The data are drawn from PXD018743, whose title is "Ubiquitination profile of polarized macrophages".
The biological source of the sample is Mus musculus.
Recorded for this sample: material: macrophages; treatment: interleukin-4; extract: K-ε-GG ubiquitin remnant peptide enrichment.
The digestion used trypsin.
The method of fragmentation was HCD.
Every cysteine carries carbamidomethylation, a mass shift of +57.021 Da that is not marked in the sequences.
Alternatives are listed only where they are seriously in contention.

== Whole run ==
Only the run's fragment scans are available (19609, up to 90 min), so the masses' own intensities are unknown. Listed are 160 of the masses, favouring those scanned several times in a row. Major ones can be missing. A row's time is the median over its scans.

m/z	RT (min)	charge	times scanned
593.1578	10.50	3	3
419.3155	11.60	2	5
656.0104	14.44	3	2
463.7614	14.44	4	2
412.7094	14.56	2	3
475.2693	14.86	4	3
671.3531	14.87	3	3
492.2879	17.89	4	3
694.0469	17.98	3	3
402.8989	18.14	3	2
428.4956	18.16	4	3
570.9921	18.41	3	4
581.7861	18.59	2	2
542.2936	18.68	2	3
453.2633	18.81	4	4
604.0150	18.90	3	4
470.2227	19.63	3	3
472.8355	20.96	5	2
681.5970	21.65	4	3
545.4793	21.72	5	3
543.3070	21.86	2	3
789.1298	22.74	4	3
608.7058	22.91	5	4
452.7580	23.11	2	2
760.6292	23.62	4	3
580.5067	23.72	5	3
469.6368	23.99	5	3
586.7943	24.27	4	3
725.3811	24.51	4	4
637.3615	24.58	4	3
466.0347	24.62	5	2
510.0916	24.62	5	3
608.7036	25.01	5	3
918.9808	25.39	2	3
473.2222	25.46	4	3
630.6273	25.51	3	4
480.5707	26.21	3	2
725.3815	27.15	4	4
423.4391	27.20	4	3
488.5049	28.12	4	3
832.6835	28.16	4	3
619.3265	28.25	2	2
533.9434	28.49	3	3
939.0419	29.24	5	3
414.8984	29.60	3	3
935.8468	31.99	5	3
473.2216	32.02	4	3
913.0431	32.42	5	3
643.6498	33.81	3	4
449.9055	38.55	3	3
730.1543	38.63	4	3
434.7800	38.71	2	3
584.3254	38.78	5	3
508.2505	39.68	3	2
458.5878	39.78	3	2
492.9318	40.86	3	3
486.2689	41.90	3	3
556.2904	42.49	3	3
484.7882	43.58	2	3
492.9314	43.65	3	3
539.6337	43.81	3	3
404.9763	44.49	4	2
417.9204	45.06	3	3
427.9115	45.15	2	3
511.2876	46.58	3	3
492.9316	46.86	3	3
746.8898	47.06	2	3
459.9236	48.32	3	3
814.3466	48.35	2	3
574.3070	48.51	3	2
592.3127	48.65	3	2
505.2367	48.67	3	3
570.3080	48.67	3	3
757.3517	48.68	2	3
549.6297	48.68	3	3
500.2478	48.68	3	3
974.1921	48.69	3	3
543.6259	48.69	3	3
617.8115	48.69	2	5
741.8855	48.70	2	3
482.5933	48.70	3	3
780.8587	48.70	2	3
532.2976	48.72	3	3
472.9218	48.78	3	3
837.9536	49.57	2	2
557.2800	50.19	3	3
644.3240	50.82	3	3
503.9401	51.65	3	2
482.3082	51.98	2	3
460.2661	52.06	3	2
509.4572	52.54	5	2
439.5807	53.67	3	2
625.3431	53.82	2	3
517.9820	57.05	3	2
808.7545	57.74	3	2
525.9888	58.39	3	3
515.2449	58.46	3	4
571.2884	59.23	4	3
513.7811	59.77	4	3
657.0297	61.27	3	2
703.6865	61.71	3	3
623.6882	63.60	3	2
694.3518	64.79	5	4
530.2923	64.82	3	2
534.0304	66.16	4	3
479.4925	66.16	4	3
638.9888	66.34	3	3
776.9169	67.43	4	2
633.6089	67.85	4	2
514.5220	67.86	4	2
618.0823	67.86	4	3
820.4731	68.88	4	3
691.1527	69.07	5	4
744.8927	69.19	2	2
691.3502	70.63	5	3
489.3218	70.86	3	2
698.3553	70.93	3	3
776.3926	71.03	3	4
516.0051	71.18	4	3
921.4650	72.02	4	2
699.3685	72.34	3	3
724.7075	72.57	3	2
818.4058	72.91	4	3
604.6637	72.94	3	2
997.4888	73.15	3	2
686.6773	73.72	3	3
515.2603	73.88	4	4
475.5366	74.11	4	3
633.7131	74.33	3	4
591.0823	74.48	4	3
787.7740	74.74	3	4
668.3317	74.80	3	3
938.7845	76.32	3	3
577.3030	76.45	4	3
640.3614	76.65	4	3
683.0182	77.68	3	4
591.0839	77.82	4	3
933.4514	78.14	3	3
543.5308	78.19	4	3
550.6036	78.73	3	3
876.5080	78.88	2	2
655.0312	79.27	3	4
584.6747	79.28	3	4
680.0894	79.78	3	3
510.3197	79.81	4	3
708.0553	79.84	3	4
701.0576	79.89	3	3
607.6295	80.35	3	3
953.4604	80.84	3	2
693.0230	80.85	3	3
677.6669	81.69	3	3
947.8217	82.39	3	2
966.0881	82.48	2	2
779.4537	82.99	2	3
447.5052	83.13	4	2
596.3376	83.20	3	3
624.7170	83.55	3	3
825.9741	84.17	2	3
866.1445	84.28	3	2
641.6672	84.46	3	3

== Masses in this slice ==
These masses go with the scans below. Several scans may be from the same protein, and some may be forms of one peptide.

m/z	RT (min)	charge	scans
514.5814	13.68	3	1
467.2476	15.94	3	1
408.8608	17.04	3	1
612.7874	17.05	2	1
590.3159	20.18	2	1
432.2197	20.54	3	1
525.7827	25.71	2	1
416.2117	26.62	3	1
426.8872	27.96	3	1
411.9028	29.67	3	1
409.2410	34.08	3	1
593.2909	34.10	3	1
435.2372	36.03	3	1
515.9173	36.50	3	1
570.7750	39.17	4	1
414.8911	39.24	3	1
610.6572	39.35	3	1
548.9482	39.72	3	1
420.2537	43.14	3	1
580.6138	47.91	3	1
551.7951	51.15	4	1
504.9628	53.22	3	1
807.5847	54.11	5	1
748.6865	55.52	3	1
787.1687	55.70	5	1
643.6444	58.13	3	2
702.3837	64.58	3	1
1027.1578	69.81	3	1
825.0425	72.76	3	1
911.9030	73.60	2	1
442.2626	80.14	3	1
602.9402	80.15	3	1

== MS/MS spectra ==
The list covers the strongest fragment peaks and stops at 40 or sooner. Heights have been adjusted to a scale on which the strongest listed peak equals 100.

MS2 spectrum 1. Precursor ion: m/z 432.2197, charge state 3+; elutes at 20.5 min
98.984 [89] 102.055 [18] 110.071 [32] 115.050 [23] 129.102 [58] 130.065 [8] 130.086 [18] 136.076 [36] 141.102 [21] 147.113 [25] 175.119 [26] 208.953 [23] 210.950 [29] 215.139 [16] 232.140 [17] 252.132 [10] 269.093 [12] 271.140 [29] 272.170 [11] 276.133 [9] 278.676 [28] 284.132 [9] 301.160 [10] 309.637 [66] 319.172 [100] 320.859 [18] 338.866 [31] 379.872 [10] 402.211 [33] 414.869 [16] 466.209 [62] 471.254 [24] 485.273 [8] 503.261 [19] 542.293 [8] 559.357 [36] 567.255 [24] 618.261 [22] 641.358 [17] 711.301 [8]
Fragment matches: y1 at 175.119; y2 at 232.140; y3 at 319.172; y4 at 466.209; y5 at 567.255; y5++ at 284.132; y7 at 711.301; b3 at 471.254; b5 at 641.358; y3-H2O at 301.160; y4-CH4SO at 402.211; y5-CH4SO++ at 252.132; internal K[+114.0429]EI at 485.273; internal K[+114.0429]EIG at 542.293; immonium E at 102.055
Best candidate: VK[+114.0429]EIGSTM[+15.9949]SGR
Conf.: 99%
Source protein: Histone deacetylase complex subunit SAP18 (Sap18, O55128)

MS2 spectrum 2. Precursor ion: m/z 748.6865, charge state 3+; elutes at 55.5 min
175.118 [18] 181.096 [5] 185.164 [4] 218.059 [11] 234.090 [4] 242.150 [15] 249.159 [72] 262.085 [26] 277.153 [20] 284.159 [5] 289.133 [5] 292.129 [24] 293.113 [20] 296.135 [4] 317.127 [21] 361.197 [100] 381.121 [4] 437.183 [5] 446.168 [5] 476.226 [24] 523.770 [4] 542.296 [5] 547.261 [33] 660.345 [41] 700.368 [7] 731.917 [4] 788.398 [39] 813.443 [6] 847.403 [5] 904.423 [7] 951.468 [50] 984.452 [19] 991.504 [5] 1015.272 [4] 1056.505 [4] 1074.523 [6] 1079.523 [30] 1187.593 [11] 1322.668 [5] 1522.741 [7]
Fragment matches: y1 at 175.118; y2 at 361.197; y3 at 476.226; y4 at 547.261; y5 at 660.345; y6 at 788.398; y7 at 951.468; y8 at 1079.523; y11 at 1522.741; y14++ at 904.423; y15++ at 984.452; b2 at 277.153; b3 at 437.183; a2 at 249.159; internal CG at 218.059; internal QL at 242.150; internal QY at 292.129; internal CGV at 317.127; internal YCG at 381.121; internal CGVE at 446.168
Best candidate: LYCGVESNK[+114.0429]QYQLADWR
Conf.: 99%
Source protein: Exosome complex component 10 (Exosc10, P56960)

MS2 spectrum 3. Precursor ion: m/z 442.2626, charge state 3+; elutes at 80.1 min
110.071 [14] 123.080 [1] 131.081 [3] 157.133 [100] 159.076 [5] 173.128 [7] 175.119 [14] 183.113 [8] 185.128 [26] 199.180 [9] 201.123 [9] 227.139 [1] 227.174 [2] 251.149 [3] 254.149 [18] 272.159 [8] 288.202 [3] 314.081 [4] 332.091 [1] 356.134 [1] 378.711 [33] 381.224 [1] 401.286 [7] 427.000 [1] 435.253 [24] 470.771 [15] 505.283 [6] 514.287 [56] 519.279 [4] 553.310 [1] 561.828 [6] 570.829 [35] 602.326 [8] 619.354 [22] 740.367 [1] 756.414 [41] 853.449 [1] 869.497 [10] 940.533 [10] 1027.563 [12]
Fragment matches: y1 at 175.119; y2 at 288.202; y3 at 401.286; y8 at 940.533; y8++ at 470.771; b2 at 201.123; b3 at 272.159; b8 at 853.449; b2-H2O at 183.113; b3-H2O at 254.149; a2 at 173.128; immonium H at 110.071
Best candidate: LSALHFSPALLR
Conf.: 99%
Source protein: T cell receptor alpha variable 23 (Trav23, A0A0G2JG17)

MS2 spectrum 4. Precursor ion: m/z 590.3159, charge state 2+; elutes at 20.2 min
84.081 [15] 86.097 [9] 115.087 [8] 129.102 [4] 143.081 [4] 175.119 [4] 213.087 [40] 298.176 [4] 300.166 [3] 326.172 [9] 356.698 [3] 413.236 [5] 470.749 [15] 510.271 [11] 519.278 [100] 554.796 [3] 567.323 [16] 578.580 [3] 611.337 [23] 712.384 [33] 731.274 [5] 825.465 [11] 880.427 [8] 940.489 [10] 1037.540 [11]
Fragment matches: y1 at 175.119; y4 at 611.337; y5 at 712.384; y5++ at 356.698; y6 at 825.465; y6++ at 413.236; y7 at 940.489; y7++ at 470.749; y8 at 1037.540; y8++ at 519.278; y9++ at 554.796; b2 at 143.081; y8-H2O++ at 510.271; a2 at 115.087; internal PD at 213.087; internal PDI at 326.172; immonium L/I at 86.097
Best candidate: AAPDITGHK[+114.0429]R
Conf.: 99%
Source protein: Neuroplastin (Nptn, P97300)

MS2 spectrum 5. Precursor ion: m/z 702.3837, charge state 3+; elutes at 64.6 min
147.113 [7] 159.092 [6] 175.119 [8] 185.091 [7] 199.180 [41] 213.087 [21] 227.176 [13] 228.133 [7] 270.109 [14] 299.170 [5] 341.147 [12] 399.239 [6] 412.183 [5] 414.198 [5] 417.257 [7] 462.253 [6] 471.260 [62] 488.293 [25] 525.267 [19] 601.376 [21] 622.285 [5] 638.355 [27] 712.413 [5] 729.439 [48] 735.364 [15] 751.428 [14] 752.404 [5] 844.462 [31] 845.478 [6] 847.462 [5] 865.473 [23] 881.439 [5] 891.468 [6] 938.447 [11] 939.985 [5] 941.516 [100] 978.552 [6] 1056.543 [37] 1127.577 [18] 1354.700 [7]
Fragment matches: y1 at 175.119; y2 at 417.257; y3 at 488.293; y4 at 601.376; y6 at 729.439; y7 at 844.462; y8 at 941.516; y8++ at 471.260; y9 at 1056.543; y10 at 1127.577; y12 at 1354.700; y18++ at 939.985; b2 at 227.176; b7 at 638.355; b8 at 751.428; b9 at 865.473; b10 at 978.552; y6-NH3 at 712.413; y8-H2O++ at 462.253; b9-H2O at 847.462; a2 at 199.180; internal PD-CO at 185.091; internal PD at 213.087; internal IN at 228.133; internal GPD at 270.109; internal AIN at 299.170; internal GPDA at 341.147; internal NLAD at 414.198; internal PDGALA at 525.267
Best candidate: LLGPDAAINLADPDGALAK[+114.0429]R
Conf.: 99%
Source protein: Dynactin subunit 2 (Dctn2, Q99KJ8)

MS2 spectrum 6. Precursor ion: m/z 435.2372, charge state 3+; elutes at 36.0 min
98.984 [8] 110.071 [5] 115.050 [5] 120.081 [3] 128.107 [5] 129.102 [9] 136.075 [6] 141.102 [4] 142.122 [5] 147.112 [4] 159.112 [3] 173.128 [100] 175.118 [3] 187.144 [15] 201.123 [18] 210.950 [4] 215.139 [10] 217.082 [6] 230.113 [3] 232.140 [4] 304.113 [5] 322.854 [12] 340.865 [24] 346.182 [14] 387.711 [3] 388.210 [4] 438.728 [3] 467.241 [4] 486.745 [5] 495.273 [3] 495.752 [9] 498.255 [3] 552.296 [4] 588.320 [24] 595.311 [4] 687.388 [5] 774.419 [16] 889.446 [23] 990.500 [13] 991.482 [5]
Fragment matches: y1 at 175.118; y2 at 232.140; y3 at 346.182; y4 at 588.320; y5 at 687.388; y6 at 774.419; y6++ at 387.711; y7 at 889.446; y8 at 990.500; y8++ at 495.752; y9++ at 552.296; b2 at 201.123; y8-H2O++ at 486.745; a2 at 173.128; internal IT-CO at 187.144; internal IT at 215.139; internal TD at 217.082; internal TDS at 304.113
Best candidate: SIITDSVK[+114.0429]NGR
Conf.: 99%
Source protein: Importin-9 (Ipo9, Q91YE6)

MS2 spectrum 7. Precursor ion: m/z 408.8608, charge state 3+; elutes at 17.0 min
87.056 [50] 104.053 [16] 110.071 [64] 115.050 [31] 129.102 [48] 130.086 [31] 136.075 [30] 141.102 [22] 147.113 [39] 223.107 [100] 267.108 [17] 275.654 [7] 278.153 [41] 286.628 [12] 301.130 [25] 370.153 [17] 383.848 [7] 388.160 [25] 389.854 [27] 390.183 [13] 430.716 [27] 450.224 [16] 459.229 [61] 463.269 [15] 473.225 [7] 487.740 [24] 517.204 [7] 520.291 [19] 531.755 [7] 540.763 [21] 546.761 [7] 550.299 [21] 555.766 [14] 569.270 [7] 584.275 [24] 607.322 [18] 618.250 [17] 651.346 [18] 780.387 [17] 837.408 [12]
Fragment matches: y1 at 147.113; y2 at 278.153; y3 at 520.291; y4 at 607.322; y6 at 837.408; y7++ at 487.740; y8++ at 569.270; b3 at 388.160; b4 at 517.204; b5 at 618.250; y1-H2O at 129.102; y1-NH3 at 130.086; b3-H2O at 370.153; a2 at 223.107; internal HE at 267.108; internal YH at 301.130; immonium M at 104.053; immonium H at 110.071; immonium Y at 136.075
Best candidate: SYHETSK[+114.0429]MK
Conf.: 99%
Source protein: Melanoma-associated antigen D1 (Maged1, Q9QYH6)

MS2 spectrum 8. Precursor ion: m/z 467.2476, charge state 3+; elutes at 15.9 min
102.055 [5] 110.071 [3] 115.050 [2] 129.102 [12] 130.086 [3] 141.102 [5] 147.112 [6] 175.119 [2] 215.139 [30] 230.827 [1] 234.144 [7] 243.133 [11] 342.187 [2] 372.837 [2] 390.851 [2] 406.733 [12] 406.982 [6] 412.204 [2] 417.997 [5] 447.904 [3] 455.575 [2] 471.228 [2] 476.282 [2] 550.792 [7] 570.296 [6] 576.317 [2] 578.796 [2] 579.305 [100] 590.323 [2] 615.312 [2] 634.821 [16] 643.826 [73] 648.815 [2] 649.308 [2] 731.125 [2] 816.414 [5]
Fragment matches: y1 at 147.112; y2 at 234.144; y3 at 476.282; y4 at 590.323; y6 at 816.414; y8++ at 550.792; y9++ at 579.305; y10++ at 643.826; b2 at 243.133; y1-H2O at 129.102; y1-NH3 at 130.086; y9-H2O++ at 570.296; y10-H2O++ at 634.821; a2 at 215.139; internal GQR at 342.187; internal EGQR at 471.228; immonium E at 102.055
Best candidate: LEGQRPENK[+114.0429]SK
Conf.: 99%
Source protein: Tyrosine-protein phosphatase non-receptor type 6 (Ptpn6, P29351)

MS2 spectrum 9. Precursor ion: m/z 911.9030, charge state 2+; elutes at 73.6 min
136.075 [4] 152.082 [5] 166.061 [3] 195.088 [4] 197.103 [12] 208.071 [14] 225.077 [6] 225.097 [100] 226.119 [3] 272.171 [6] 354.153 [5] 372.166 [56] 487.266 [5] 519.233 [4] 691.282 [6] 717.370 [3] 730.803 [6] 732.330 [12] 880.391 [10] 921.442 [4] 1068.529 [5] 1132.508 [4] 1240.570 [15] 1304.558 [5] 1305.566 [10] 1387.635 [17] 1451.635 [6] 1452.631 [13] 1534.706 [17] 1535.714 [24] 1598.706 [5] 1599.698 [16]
Fragment matches: y2 at 272.171; y5 at 487.266; y12 at 1304.558; y13 at 1451.635; y14 at 1598.706; b2 at 225.097; b3 at 372.166; b4 at 519.233; b6 at 691.282; y7-CH4SO at 717.370; y10-CH4SO at 1068.529; y12-CH4SO at 1240.570; y13-CH4SO at 1387.635; y14-CH4SO at 1534.706; b3-H2O at 354.153; a2 at 197.103; y14-CH4SO 13C at 1535.714
Best candidate: SHFFGDFGFM[+15.9949]FGGTPR
Conf.: 90%
Source protein: DnaJ homolog subfamily B member 11 (Dnajb11, Q99KV1)

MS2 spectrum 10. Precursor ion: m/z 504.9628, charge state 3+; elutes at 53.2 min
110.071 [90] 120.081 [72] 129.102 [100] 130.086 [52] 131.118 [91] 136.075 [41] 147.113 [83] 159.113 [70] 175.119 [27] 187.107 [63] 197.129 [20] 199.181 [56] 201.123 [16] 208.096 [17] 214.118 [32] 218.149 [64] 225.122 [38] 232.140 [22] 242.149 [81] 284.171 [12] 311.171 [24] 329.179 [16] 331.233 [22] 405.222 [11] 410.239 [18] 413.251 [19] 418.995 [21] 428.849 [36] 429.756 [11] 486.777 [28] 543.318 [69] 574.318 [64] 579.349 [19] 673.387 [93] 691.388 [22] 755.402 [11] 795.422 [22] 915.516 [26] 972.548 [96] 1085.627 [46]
Fragment matches: y1 at 147.113; y2 at 218.149; y3 at 331.233; y5 at 574.318; y6 at 673.387; y7 at 915.516; y8 at 972.548; y8++ at 486.777; y9 at 1085.627; y9++ at 543.318; b2 at 242.149; b3 at 329.179; y1-H2O at 129.102; y1-NH3 at 130.086; y2-NH3 at 201.123; y12-H2O++ at 691.388; b2-NH3 at 225.122; b3-H2O at 311.171; b4-H2O at 410.239; internal SV-CO at 159.113; internal SV at 187.107; internal VN at 214.118; internal LGK[+114.0429] at 413.251
Best candidate: LQSVLGK[+114.0429]VNEIAK
Conf.: 99%
Source protein: Dynactin subunit 2 (Dctn2, Q99KJ8)

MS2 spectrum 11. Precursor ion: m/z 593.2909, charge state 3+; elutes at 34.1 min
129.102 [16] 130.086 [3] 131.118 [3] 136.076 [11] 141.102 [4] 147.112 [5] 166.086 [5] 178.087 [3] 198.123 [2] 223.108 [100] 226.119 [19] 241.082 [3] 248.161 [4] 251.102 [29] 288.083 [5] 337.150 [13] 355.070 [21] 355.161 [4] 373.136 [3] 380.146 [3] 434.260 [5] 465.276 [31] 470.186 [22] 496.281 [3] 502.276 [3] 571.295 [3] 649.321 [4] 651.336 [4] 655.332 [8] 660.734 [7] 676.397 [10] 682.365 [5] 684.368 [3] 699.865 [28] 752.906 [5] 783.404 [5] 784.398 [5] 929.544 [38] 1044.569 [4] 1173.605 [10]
Fragment matches: y1 at 147.112; y2 at 248.161; y4 at 434.260; y5 at 676.397; y8 at 929.544; y8++ at 465.276; y9 at 1044.569; y10 at 1173.605; y11++ at 651.336; y12++ at 699.865; b2 at 251.102; b3 at 380.146; y1-H2O at 129.102; y1-NH3 at 130.086; a2 at 223.108; internal PQ-CO at 198.123; internal PQ at 226.119; internal EPQ-H2O at 337.150; internal EPQ at 355.161; internal QED at 373.136; internal PQED at 470.186; immonium Y at 136.076
Best candidate: SYEPQEDPGVK[+114.0429]SVTK
Conf.: 99%
Source protein: Transaldolase (Taldo1, Q93092)

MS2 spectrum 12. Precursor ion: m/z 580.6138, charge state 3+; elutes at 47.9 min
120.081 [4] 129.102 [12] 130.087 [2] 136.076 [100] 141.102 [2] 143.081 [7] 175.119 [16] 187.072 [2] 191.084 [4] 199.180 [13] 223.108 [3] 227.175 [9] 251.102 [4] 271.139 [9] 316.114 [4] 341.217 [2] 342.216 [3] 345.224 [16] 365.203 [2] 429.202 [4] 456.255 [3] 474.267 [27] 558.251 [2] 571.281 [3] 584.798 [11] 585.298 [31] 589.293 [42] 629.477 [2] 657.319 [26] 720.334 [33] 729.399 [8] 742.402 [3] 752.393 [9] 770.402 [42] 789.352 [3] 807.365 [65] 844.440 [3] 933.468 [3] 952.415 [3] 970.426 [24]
Fragment matches: y1 at 175.119; y3 at 345.224; y4 at 474.267; y5 at 589.293; y6 at 720.334; y7 at 807.365; y8 at 970.426; b2 at 342.216; b5 at 657.319; b6 at 770.402; b7 at 933.468; y4-H2O at 456.255; y5-H2O at 571.281; y7-H2O at 789.352; y8-H2O at 952.415; b6-H2O at 752.393; internal GE at 187.072; internal YS-CO at 223.108; internal YS at 251.102; internal GEE at 316.114; internal K[+114.0429]GEE at 558.251; immonium Y at 136.076
Best candidate: VK[+114.0429]GEEIYSMDEGIR
Conf.: 99%
Source protein: Importin-9 (Ipo9, Q91YE6)

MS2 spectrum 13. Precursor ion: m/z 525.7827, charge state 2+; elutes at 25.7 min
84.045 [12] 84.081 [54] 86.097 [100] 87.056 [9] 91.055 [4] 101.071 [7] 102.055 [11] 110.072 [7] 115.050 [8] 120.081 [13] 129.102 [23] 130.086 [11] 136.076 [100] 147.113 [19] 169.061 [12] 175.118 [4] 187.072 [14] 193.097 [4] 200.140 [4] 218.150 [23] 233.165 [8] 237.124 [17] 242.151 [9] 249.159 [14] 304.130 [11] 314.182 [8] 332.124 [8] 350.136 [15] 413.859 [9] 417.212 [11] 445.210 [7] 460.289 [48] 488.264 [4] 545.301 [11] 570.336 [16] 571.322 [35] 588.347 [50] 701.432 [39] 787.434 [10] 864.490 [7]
Fragment matches: y1 at 147.113; y2 at 218.150; y3 at 460.289; y4 at 588.347; y5 at 701.432; y6 at 864.490; b2 at 187.072; b3 at 350.136; b6++ at 417.212; y1-H2O at 129.102; y1-NH3 at 130.086; y2-H2O at 200.140; y4-H2O at 570.336; y4-NH3 at 571.322; b2-H2O at 169.061; b3-H2O at 332.124; b4-H2O at 445.210; a1 at 102.055; internal LQ at 242.151; internal K[+114.0429]A at 314.182; immonium E-H2O at 84.045; immonium K-NH3 at 84.081; immonium L/I at 86.097; immonium Q at 101.071; immonium Y at 136.076
Best candidate: EGYLQK[+114.0429]AK
Conf.: 99%
Source protein: Rho GTPase-activating protein 15 (Arhgap15, Q811M1)

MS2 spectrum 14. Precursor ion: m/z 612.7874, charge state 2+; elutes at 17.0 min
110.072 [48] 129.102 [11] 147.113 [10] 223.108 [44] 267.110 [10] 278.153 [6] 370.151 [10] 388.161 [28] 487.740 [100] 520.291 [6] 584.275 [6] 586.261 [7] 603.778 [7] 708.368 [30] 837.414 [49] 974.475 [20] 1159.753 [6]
Same neutral mass as scan 7, at another charge and at about the same time. The peaks in common include scan 7's b3, y1, y2, y3, y6 and y7++.
Fragment matches: y1 at 147.113; y2 at 278.153; y3 at 520.291; y5 at 708.368; y6 at 837.414; y7 at 974.475; y7++ at 487.740; b3 at 388.161; y1-H2O at 129.102; b3-H2O at 370.151; a2 at 223.108; p-H2O++ at 603.778; internal HE at 267.110; immonium H at 110.072
Best candidate: SYHETSK[+114.0429]MK
Conf.: 99%
Source protein: Melanoma-associated antigen D1 (Maged1, Q9QYH6)

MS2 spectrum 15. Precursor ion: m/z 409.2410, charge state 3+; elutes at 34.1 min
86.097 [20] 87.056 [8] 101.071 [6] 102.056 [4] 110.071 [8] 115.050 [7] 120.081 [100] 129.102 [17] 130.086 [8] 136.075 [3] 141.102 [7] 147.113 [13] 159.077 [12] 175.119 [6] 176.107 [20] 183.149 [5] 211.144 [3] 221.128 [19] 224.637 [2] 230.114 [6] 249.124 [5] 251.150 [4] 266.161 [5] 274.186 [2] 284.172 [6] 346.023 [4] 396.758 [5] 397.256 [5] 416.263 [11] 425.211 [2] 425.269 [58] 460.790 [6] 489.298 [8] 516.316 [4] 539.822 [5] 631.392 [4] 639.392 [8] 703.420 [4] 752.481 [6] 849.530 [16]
Fragment matches: y1 at 147.113; y2 at 284.172; y3 at 397.256; y4 at 639.392; y5 at 752.481; y6 at 849.530; y6++ at 425.269; y7++ at 460.790; y8++ at 489.298; y9++ at 539.822; b2 at 249.124; y1-H2O at 129.102; y1-NH3 at 130.086; y2-H2O at 266.161; a2 at 221.128; internal TG at 159.077; internal PL-CO at 183.149; internal PL at 211.144; internal TGA at 230.114; internal IH at 251.150; internal PLK[+114.0429]IH at 703.420; immonium L/I at 86.097; immonium H at 110.071; immonium F at 120.081
Best candidate: FTGAPLK[+114.0429]IHK
Conf.: 99%
Source protein: Metaxin-1 (Mtx1, P47802)

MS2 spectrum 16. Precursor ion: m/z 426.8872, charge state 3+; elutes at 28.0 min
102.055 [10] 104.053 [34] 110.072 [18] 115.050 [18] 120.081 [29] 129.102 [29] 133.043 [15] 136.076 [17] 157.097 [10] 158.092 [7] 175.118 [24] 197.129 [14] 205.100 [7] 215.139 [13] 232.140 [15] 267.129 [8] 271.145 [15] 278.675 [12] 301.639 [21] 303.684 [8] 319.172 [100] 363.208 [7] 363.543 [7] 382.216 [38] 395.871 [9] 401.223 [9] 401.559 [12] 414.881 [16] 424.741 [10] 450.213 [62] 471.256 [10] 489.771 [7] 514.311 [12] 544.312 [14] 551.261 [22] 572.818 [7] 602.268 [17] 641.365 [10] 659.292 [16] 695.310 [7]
Against scan 1, this peptide measures about 16.00 Da lighter. Shared peaks include scan 1's b3, b5, y1, y2 and y3. Shifted by that mass: scan 1's y4 to 450.213, y5 to 551.261, y7 to 695.310.
Fragment matches: y1 at 175.118; y2 at 232.140; y3 at 319.172; y4 at 450.213; y5 at 551.261; y7 at 695.310; b3 at 471.256; b5 at 641.365; y1-NH3 at 158.092; y5-H2O++ at 267.129; immonium E at 102.055; immonium M at 104.053
Best candidate: VK[+114.0429]EIGSTMSGR
Conf.: 99%
Source protein: Histone deacetylase complex subunit SAP18 (Sap18, O55128)

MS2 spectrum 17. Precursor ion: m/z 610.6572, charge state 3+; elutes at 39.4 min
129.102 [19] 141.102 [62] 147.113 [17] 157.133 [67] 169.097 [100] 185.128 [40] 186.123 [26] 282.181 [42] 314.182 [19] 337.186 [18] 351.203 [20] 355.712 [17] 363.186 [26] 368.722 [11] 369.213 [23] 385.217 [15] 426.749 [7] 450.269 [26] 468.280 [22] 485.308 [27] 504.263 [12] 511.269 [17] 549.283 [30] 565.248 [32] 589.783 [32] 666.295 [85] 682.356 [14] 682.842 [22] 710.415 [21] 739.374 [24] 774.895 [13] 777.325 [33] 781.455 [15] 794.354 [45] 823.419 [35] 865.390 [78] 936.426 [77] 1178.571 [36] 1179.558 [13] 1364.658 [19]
Fragment matches: y1 at 147.113; y3 at 363.186; y5 at 565.248; y6 at 666.295; y7 at 794.354; y8 at 865.390; y9 at 936.426; y10 at 1178.571; y10++ at 589.783; y12 at 1364.658; y12++ at 682.842; y13++ at 739.374; y14++ at 774.895; y15++ at 823.419; y15+++ at 549.283; b2 at 185.128; b3 at 282.181; y1-H2O at 129.102; y7-NH3 at 777.325; a2 at 157.133; internal AP-CO at 141.102; internal AP at 169.097; internal K[+114.0429]A at 314.182; internal PALS at 369.213; internal K[+114.0429]AA at 385.217; internal PALSV at 468.280; internal PALSVK[+114.0429] at 710.415
Best candidate: LAPALSVK[+114.0429]AAQTSDSEK
Conf.: 99%
Source protein: Transaldolase (Taldo1, Q93092)

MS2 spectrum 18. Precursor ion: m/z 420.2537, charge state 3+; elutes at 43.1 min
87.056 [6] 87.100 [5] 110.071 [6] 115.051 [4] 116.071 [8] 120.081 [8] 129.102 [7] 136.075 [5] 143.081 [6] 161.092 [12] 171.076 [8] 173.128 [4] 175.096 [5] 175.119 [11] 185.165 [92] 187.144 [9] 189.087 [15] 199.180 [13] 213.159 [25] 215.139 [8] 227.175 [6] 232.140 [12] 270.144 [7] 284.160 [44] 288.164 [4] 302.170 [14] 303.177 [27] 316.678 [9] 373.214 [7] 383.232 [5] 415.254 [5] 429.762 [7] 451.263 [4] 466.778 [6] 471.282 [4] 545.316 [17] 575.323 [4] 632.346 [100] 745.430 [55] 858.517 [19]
Fragment matches: y1 at 175.119; y2 at 232.140; y3 at 303.177; y4 at 545.316; y5 at 632.346; y5++ at 316.678; y6 at 745.430; y6++ at 373.214; y7 at 858.517; y7++ at 429.762; b2 at 213.159; y8-H2O++ at 471.282; b4-H2O at 383.232; a2 at 185.165; internal ST-CO at 161.092; internal ST-H2O at 171.076; internal TL-CO at 187.144; internal ST at 189.087; internal LI-CO at 199.180; internal TL at 215.139; internal LI at 227.175; internal STL-H2O at 284.160; internal STL at 302.170; internal STLI at 415.254
Best candidate: LVSTLISK[+114.0429]AGR
Conf.: 99%
Source protein: Importin-9 (Ipo9, Q91YE6)

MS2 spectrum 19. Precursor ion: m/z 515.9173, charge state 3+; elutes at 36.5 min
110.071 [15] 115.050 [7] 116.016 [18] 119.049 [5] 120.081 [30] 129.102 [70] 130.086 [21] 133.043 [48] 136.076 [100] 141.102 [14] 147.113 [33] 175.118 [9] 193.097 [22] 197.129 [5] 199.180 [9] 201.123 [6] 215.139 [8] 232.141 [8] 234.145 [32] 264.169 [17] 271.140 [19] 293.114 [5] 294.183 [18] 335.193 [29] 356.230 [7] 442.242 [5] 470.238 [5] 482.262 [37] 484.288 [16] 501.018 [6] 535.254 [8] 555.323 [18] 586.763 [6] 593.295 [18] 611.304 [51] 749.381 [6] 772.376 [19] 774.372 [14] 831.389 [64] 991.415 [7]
Fragment matches: y1 at 147.113; y2 at 234.145; y3 at 335.193; y4 at 482.262; y5 at 611.304; y6 at 774.372; y7 at 831.389; y8 at 991.415; b2 at 356.230; b3 at 484.288; b4 at 555.323; b6 at 772.376; y1-H2O at 129.102; y1-NH3 at 130.086; y5-H2O at 593.295; y10-H2O++ at 586.763; internal YE at 293.114; internal K[+114.0429]QA at 442.242; immonium F at 120.081; immonium C(cam) at 133.043; immonium Y at 136.076
Best candidate: LK[+114.0429]QACGYEFTSK
Conf.: 99%
Source protein: Cullin-2 (Cul2, Q9D4H8)

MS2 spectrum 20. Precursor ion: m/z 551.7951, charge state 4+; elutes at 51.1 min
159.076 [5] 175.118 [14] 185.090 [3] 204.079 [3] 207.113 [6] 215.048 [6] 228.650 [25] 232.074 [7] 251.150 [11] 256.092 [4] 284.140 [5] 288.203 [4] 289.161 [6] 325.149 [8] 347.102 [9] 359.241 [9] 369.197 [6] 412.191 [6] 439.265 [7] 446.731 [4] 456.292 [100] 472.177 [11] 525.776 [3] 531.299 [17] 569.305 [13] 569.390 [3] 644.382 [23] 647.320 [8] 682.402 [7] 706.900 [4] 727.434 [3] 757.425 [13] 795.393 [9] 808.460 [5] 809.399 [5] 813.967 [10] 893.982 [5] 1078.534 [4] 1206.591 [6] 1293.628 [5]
Fragment matches: y1 at 175.118; y2 at 288.203; y3 at 359.241; y4 at 456.292; y4++ at 228.650; y7 at 727.434; b2 at 251.150; b7++ at 446.731; b8 at 1078.534; b9 at 1206.591; b10 at 1293.628; b10++ at 647.320; y4-NH3 at 439.265; b4-NH3++ at 289.161; b14-H2O++ at 809.399; internal GT at 159.076; internal SP at 185.090; internal PW at 284.140
Best candidate: IHK[+114.0429]TSNPWQSPSGTLPALR
Conf.: 99%
Source protein: Metaxin-1 (Mtx1, P47802)

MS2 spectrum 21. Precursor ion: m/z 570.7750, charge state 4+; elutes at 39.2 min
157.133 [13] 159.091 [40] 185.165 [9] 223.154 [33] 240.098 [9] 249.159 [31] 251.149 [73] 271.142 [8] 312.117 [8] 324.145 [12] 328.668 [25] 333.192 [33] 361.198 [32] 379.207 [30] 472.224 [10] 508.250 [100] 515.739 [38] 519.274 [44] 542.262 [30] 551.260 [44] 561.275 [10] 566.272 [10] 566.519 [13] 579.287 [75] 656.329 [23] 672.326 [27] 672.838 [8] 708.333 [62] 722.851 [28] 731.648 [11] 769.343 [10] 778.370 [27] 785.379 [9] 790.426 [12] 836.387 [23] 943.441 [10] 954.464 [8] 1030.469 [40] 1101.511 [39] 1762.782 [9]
Fragment matches: y2 at 333.192; y3 at 519.274; y4 at 656.329; y4++ at 328.668; y5 at 785.379; y7 at 943.441; y7++ at 472.224; y8 at 1030.469; y8++ at 515.739; y9 at 1101.511; y9++ at 551.260; y10++ at 672.326; y11++ at 722.851; b2 at 251.149; b3 at 379.207; b4 at 508.250; b5 at 579.287; b6 at 708.333; b7 at 836.387; b14+++ at 542.262; y12-NH3++ at 778.370; b3-H2O at 361.198; b5-H2O at 561.275; a2 at 223.154; p-H2O++++ at 566.272; p-NH3++++ at 566.519; internal HW at 324.145; immonium W at 159.091
Best candidate: HLQEAEQTK[+114.0429]ASGTEHWWK
Conf.: 99%
Source protein: Importin-9 (Ipo9, Q91YE6)

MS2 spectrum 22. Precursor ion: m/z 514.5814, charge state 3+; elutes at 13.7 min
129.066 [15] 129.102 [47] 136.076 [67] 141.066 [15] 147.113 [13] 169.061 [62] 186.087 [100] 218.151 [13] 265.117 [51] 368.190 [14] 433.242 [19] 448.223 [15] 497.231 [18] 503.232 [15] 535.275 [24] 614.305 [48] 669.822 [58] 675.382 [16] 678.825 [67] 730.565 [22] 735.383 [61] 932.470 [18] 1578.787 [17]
Fragment matches: y1 at 147.113; y2 at 218.151; y4 at 433.242; y5 at 675.382; y7 at 932.470; y8++ at 535.275; y10++ at 614.305; y11++ at 678.825; b2 at 186.087; y1-H2O at 129.102; y11-H2O++ at 669.822; b2-NH3 at 169.061
Best candidate: GQESAHEQK[+114.0429]SQAK
Conf.: 99%
Source protein: Ribonuclease H1 (Rnaseh1, O70338)

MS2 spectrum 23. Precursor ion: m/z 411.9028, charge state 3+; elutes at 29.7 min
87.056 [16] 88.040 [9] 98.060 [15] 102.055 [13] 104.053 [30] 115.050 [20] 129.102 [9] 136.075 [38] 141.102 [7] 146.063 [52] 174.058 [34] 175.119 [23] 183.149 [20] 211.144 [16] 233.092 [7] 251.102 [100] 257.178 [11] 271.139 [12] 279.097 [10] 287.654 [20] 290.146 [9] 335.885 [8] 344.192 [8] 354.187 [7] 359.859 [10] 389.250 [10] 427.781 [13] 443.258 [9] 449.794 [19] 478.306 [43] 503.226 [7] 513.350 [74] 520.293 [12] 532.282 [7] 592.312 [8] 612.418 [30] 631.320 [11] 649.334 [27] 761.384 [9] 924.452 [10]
Fragment matches: y1 at 175.119; y4 at 513.350; y4++ at 257.178; y5 at 612.418; y6++ at 427.781; y7++ at 478.306; b2 at 279.097; a1 at 88.040; a2 at 251.102; internal PI-CO at 183.149; internal PI at 211.144; internal TK[+114.0429] at 344.192; internal TK[+114.0429]V at 443.258; immonium Y at 136.075
Best candidate: DYTK[+114.0429]VPIKR
Conf.: 99%
Source protein: Melanoma-associated antigen D1 (Maged1, Q9QYH6)

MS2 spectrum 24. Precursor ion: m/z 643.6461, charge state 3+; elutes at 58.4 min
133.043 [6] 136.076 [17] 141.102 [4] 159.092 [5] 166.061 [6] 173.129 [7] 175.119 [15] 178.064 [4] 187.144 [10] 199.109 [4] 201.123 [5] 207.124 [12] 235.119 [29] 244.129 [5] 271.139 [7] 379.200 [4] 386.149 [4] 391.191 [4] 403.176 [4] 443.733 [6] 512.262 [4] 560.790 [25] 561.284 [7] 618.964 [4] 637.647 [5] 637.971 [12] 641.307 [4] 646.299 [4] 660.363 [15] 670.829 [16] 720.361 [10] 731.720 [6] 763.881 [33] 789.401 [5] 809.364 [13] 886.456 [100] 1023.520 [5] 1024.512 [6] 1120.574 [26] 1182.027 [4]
Fragment matches: y1 at 175.119; y4 at 660.363; y5 at 789.401; y6 at 886.456; y6++ at 443.733; y7 at 1023.520; y7++ at 512.262; y8 at 1120.574; y8++ at 560.790; y10++ at 670.829; y11++ at 720.361; y12++ at 763.881; b2 at 403.176; b5 at 646.299; b6 at 809.364; b2-NH3 at 386.149; a1 at 133.043; p-H2O+++ at 637.647; p-NH3+++ at 637.971; internal PH-CO at 207.124; internal PH at 235.119; internal SVG at 244.129; immonium Y at 136.076; immonium W at 159.092
Best candidate: CK[+114.0429]SVGYPHPEWIWR
Conf.: 99%
Source protein: Neuroplastin (Nptn, P97300)

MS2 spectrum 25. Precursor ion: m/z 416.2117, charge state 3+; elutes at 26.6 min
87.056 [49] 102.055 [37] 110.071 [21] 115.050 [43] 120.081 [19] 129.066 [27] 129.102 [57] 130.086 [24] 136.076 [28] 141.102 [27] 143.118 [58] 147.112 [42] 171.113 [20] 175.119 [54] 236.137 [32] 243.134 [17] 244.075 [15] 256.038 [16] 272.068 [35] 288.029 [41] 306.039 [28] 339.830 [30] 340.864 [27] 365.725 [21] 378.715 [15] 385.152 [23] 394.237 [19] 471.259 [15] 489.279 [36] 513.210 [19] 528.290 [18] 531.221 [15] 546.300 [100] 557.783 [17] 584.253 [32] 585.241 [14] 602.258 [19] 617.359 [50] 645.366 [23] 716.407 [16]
Fragment matches: y1 at 175.119; y3 at 546.300; y4 at 645.366; y5 at 716.407; b4 at 531.221; b5 at 602.258; y3-H2O at 528.290; y7-NH3++ at 471.259; b2-NH3 at 272.068; b3-NH3 at 385.152; b4-H2O at 513.210; b5-H2O at 584.253; b5-NH3 at 585.241; immonium E at 102.055
Best candidate: QCIEAVEK[+114.0429]R
Conf.: 99%
Source protein: Rho GTPase-activating protein 15 (Arhgap15, Q811M1)

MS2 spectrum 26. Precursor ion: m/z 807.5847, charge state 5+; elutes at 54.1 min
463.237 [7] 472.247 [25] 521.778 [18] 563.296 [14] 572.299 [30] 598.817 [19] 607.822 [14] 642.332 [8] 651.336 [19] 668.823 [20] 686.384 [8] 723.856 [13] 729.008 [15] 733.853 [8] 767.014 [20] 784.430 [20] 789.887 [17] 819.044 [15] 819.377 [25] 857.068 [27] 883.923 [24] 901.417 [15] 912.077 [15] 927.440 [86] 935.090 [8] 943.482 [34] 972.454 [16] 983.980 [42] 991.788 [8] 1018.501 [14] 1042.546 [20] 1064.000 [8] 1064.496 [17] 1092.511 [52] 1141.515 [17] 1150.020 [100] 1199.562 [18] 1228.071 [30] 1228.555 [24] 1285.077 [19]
Fragment matches: y8 at 901.417; y9 at 972.454; y11 at 1199.562; y12++ at 668.823; y16++ at 883.923; y17++ at 927.440; y18++ at 983.980; y19++ at 1064.000; y20++ at 1092.511; y21++ at 1150.020; y21+++ at 767.014; y24++ at 1285.077; y24+++ at 857.068; b5 at 686.384; b7 at 943.482; b7++ at 472.247; b8 at 1042.546; b8++ at 521.778; b9++ at 572.299; b10++ at 607.822; b11++ at 651.336; b13++ at 789.887; b22++ at 1228.071; b22+++ at 819.044; y21-NH3++ at 1141.515; b7-H2O++ at 463.237; b9-H2O++ at 563.296; b10-H2O++ at 598.817; b11-H2O++ at 642.332; b12-H2O++ at 723.856; b22+++ 13C at 819.377; y19++ 13C at 1064.496
Best candidate: SK[+114.0429]KEVQEVTASYNGVDGCLSSTLEHQVASHNQSSNK picked at isotope +1
Conf.: 50%
Also possible: SKK[+114.0429]EVQEVTASYNGVDGCLSSTLEHQVASHNQSSNK picked at isotope +1 (confidence 45%)
Same sequence; the site is what is uncertain.
Source protein: E3 SUMO-protein ligase PIAS1 (Pias1, O88907)

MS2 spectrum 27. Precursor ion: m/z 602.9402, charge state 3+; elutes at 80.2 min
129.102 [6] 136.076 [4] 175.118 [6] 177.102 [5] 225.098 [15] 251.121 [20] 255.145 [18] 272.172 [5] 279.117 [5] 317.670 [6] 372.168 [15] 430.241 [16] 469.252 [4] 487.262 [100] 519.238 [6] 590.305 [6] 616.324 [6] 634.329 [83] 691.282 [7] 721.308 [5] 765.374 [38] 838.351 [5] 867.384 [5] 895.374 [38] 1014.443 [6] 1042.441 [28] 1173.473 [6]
Compared with scan 9, this peptide measures about 15.99 Da lighter. Shared peaks include scan 9's b2, b3, b4, b6, y2 and y5.
Fragment matches: y1 at 175.118; y2 at 272.172; y4 at 430.241; y5 at 487.262; y6 at 634.329; y6++ at 317.670; y7 at 765.374; b2 at 225.098; b3 at 372.168; b4 at 519.238; b6 at 691.282; b7 at 838.351; b8 at 895.374; b9 at 1042.441; b10 at 1173.473; y2-NH3 at 255.145; y5-H2O at 469.252; y6-H2O at 616.324; a9 at 1014.443; internal FM-CO at 251.121; internal FM at 279.117
Best candidate: SHFFGDFGFMFGGTPR
Conf.: 99%
Source protein: DnaJ homolog subfamily B member 11 (Dnajb11, Q99KV1)

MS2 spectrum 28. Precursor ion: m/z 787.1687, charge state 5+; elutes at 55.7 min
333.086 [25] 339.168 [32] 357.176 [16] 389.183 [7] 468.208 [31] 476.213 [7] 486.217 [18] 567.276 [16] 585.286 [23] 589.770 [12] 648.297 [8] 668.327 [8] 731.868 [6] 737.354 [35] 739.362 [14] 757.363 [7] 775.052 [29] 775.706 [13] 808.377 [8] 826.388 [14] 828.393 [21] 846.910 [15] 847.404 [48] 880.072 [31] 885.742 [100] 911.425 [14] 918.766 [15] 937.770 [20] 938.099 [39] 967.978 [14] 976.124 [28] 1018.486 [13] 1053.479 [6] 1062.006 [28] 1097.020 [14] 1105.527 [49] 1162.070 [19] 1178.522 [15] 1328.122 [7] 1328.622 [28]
Fragment matches: y11 at 1328.622; y14++ at 846.910; y15++ at 911.425; y16++ at 967.978; y17++ at 1018.486; y18++ at 1062.006; y19++ at 1105.527; y19+++ at 737.354; y20++ at 1162.070; y20+++ at 775.052; y21+++ at 828.393; y22+++ at 847.404; y23++ at 1328.122; y23+++ at 885.742; y24+++ at 918.766; y25+++ at 937.770; b3 at 357.176; b4 at 486.217; b5 at 585.286; b7 at 757.363; b11 at 1178.522; y19-NH3++ at 1097.020; b3-H2O at 339.168; b4-H2O at 468.208; b5-H2O at 567.276; b6-H2O at 668.327; b7-H2O at 739.362; b8-H2O at 826.388; internal DGC at 333.086; y25+++ 13C at 938.099
Best candidate: EVQEVTASYNGVDGCLSSTLEHQVASHNQSSNK[+114.0429]NK
Conf.: 99%
Source protein: E3 SUMO-protein ligase PIAS1 (Pias1, O88907)

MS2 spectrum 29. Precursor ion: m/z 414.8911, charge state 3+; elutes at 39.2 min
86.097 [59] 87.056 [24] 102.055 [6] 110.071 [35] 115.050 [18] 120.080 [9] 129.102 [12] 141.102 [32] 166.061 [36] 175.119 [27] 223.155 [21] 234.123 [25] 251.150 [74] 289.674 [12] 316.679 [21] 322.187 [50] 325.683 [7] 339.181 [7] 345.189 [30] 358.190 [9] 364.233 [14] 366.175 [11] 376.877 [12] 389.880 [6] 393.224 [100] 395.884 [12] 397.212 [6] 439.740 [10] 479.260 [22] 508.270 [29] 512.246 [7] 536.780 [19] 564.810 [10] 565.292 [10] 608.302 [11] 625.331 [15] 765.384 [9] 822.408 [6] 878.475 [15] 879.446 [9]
Fragment matches: y1 at 175.119; y2 at 322.187; y3 at 393.224; y8++ at 565.292; b2 at 251.150; b3 at 364.233; b4 at 479.260; b5 at 608.302; a2 at 223.155; internal HLD at 366.175; immonium L/I at 86.097; immonium E at 102.055; immonium H at 110.071; immonium F at 120.080
Best candidate: IHLDEK[+114.0429]AFR
Conf.: 99%
Source protein: Transaldolase (Taldo1, Q93092)

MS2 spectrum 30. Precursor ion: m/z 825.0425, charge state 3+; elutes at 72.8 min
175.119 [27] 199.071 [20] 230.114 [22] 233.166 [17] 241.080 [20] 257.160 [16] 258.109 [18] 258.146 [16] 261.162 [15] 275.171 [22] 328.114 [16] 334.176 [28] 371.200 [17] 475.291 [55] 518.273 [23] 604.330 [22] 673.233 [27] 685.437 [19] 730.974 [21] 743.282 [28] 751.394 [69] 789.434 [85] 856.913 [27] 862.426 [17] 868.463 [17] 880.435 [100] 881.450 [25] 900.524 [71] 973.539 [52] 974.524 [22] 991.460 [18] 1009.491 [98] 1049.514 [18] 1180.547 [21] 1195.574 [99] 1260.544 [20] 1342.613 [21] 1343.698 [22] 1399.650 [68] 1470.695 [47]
Fragment matches: y2 at 275.171; y4 at 475.291; y5 at 604.330; y6 at 751.394; y7 at 880.435; y8 at 1009.491; y9 at 1195.574; y10 at 1342.613; y11 at 1399.650; y12 at 1470.695; y13++ at 856.913; b2 at 258.109; y2-H2O at 257.160; y2-NH3 at 258.146; y7-H2O at 862.426; y8-H2O at 991.460; b2-NH3 at 241.080; b3-NH3 at 328.114; b6-NH3 at 673.233; b7-H2O at 743.282; b11-H2O at 1260.544; a2 at 230.114; internal K[+114.0429]AGF at 518.273
Best candidate: QESEDTAK[+114.0429]AGFWEEFESLQK
Conf.: 99%
Source protein: Tyrosine-protein phosphatase non-receptor type 6 (Ptpn6, P29351)

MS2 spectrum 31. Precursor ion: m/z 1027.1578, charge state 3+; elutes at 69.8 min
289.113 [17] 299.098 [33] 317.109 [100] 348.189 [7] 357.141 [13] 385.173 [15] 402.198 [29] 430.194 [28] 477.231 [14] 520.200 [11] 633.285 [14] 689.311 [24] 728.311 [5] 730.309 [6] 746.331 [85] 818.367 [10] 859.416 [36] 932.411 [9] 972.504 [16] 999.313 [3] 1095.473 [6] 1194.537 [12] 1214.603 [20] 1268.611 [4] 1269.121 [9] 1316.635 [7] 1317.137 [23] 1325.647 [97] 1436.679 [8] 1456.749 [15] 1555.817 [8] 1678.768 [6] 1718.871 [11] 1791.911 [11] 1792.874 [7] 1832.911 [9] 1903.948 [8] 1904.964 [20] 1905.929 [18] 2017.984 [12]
Fragment matches: y3 at 348.189; y4 at 477.231; y6 at 689.311; y7 at 746.331; y8 at 859.416; y9 at 972.504; y11 at 1214.603; y12 at 1456.749; y13 at 1555.817; y14 at 1718.871; y15 at 1832.911; y16 at 1903.948; y17 at 2017.984; y23++ at 1325.647; b3 at 317.109; b4 at 430.194; y7-H2O at 728.311; y22-NH3++ at 1268.611; y23-H2O++ at 1316.635; y23-NH3++ at 1317.137; b3-H2O at 299.098; a3 at 289.113; a4 at 402.198; internal PGSD at 357.141; internal PGSDY at 520.200; internal PGSDYI at 633.285; y22-NH3++ 13C at 1269.121
Best candidate: DSNIPGSDYINANYVK[+114.0429]NQLLGPDENSK
Conf.: 99%
Source protein: Tyrosine-protein phosphatase non-receptor type 6 (Ptpn6, P29351)

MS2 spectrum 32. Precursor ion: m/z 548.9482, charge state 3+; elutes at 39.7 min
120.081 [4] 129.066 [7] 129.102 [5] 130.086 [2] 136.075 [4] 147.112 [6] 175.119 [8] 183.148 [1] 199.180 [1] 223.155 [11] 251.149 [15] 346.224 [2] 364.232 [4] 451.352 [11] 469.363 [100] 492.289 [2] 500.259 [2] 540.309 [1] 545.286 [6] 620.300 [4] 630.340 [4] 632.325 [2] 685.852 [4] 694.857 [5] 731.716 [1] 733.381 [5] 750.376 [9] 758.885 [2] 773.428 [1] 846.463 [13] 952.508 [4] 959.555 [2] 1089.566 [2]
Fragment matches: y1 at 147.112; y7 at 952.508; y8 at 1089.566; y8++ at 545.286; y10++ at 630.340; y11++ at 694.857; y12++ at 758.885; b2 at 129.066; y1-H2O at 129.102; y1-NH3 at 130.086; y11-H2O++ at 685.852; y12-NH3++ at 750.376; immonium Y at 136.075
Best candidate: GAQEAVHSAK[+114.0429]EYIK
Conf.: 90%
Source protein: NEDD4-binding protein 1 (N4bp1, Q6A037)
Looks chimeric with: HLIIGVSSDR, 2+, precursor 548.81. Ions: y1 at 175.119; b2 at 251.149; b3 at 364.232; y6 at 620.300; y7 at 733.381; y8 at 846.463; y9 at 959.555

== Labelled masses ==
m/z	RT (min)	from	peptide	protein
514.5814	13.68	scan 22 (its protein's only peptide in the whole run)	GQESAHEQK[+114.0429]SQAK	Rnaseh1 (rests on one peptide)
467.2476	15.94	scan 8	LEGQRPENK[+114.0429]SK	Ptpn6
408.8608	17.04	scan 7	SYHETSK[+114.0429]MK	Maged1
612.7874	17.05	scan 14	SYHETSK[+114.0429]MK	Maged1
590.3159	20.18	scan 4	AAPDITGHK[+114.0429]R	Nptn
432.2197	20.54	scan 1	VK[+114.0429]EIGSTM[+15.9949]SGR	Sap18
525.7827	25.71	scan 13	EGYLQK[+114.0429]AK	Arhgap15
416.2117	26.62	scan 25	QCIEAVEK[+114.0429]R	Arhgap15
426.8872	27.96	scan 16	VK[+114.0429]EIGSTMSGR	Sap18
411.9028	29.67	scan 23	DYTK[+114.0429]VPIKR	Maged1
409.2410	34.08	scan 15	FTGAPLK[+114.0429]IHK	Mtx1
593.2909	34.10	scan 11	SYEPQEDPGVK[+114.0429]SVTK	Taldo1
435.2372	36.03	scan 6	SIITDSVK[+114.0429]NGR	Ipo9
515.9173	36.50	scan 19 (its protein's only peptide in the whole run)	LK[+114.0429]QACGYEFTSK	Cul2 (rests on one peptide)
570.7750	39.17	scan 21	HLQEAEQTK[+114.0429]ASGTEHWWK	Ipo9
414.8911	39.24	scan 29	IHLDEK[+114.0429]AFR	Taldo1
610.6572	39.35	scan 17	LAPALSVK[+114.0429]AAQTSDSEK	Taldo1
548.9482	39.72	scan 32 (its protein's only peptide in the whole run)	GAQEAVHSAK[+114.0429]EYIK	N4bp1 (rests on one peptide)
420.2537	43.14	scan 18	LVSTLISK[+114.0429]AGR	Ipo9
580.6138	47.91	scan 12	VK[+114.0429]GEEIYSMDEGIR	Ipo9
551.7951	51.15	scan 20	IHK[+114.0429]TSNPWQSPSGTLPALR	Mtx1
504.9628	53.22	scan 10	LQSVLGK[+114.0429]VNEIAK	Dctn2
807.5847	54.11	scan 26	SK[+114.0429]KEVQEVTASYNGVDGCLSSTLEHQVASHNQSSNK picked at isotope +1 (site uncertain)	Pias1
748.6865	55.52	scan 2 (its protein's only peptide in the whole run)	LYCGVESNK[+114.0429]QYQLADWR	Exosc10 (rests on one peptide)
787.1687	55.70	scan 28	EVQEVTASYNGVDGCLSSTLEHQVASHNQSSNK[+114.0429]NK	Pias1
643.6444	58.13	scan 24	CK[+114.0429]SVGYPHPEWIWR	Nptn
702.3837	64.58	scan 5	LLGPDAAINLADPDGALAK[+114.0429]R	Dctn2
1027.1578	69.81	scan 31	DSNIPGSDYINANYVK[+114.0429]NQLLGPDENSK	Ptpn6
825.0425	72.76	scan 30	QESEDTAK[+114.0429]AGFWEEFESLQK	Ptpn6
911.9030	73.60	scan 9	SHFFGDFGFM[+15.9949]FGGTPR	Dnajb11
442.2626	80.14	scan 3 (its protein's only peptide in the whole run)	LSALHFSPALLR	Trav23 (rests on one peptide)
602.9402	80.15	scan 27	SHFFGDFGFMFGGTPR	Dnajb11

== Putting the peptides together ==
- Scans 4 and 24: 2 peptides of Neuroplastin (Nptn, P97300). These scans cover residues 235-244 and 258-271 of its 397 residues.
- Scans 5 and 10: 2 peptides of Dynactin subunit 2 (Dctn2, Q99KJ8). These scans cover residues 157-176 and 284-296 of its 402 residues.
- Scans 6, 12, 18 and 21: 4 peptides of Importin-9 (Ipo9, Q91YE6). These scans cover residues 428-445, 459-469, 766-776 and 883-896 of its 1041 residues.
- Scans 7, 14 and 23: 2 peptides of Melanoma-associated antigen D1 (Maged1, Q9QYH6). These scans cover residues 483-491 and 635-643 of its 775 residues.
- Scans 8, 30 and 31: 3 peptides of Tyrosine-protein phosphatase non-receptor type 6 (Ptpn6, P29351). These scans cover residues 234-253, 263-273 and 293-319 of its 595 residues.
- Scans 11, 17 and 29: 3 peptides of Transaldolase (Taldo1, Q93092). These scans cover residues 205-219 and 270-295 of its 337 residues.
- Scans 13 and 25: 2 peptides of Rho GTPase-activating protein 15 (Arhgap15, Q811M1). These scans cover residues 91-98 and 306-314 of its 481 residues.
- Scans 15 and 20: 2 peptides of Metaxin-1 (Mtx1, P47802). These scans cover residues 32-57 of its 317 residues.
- Scans 26 and 28: 2 peptides of E3 SUMO-protein ligase PIAS1 (Pias1, O88907). These scans cover residues 418-455 of its 651 residues.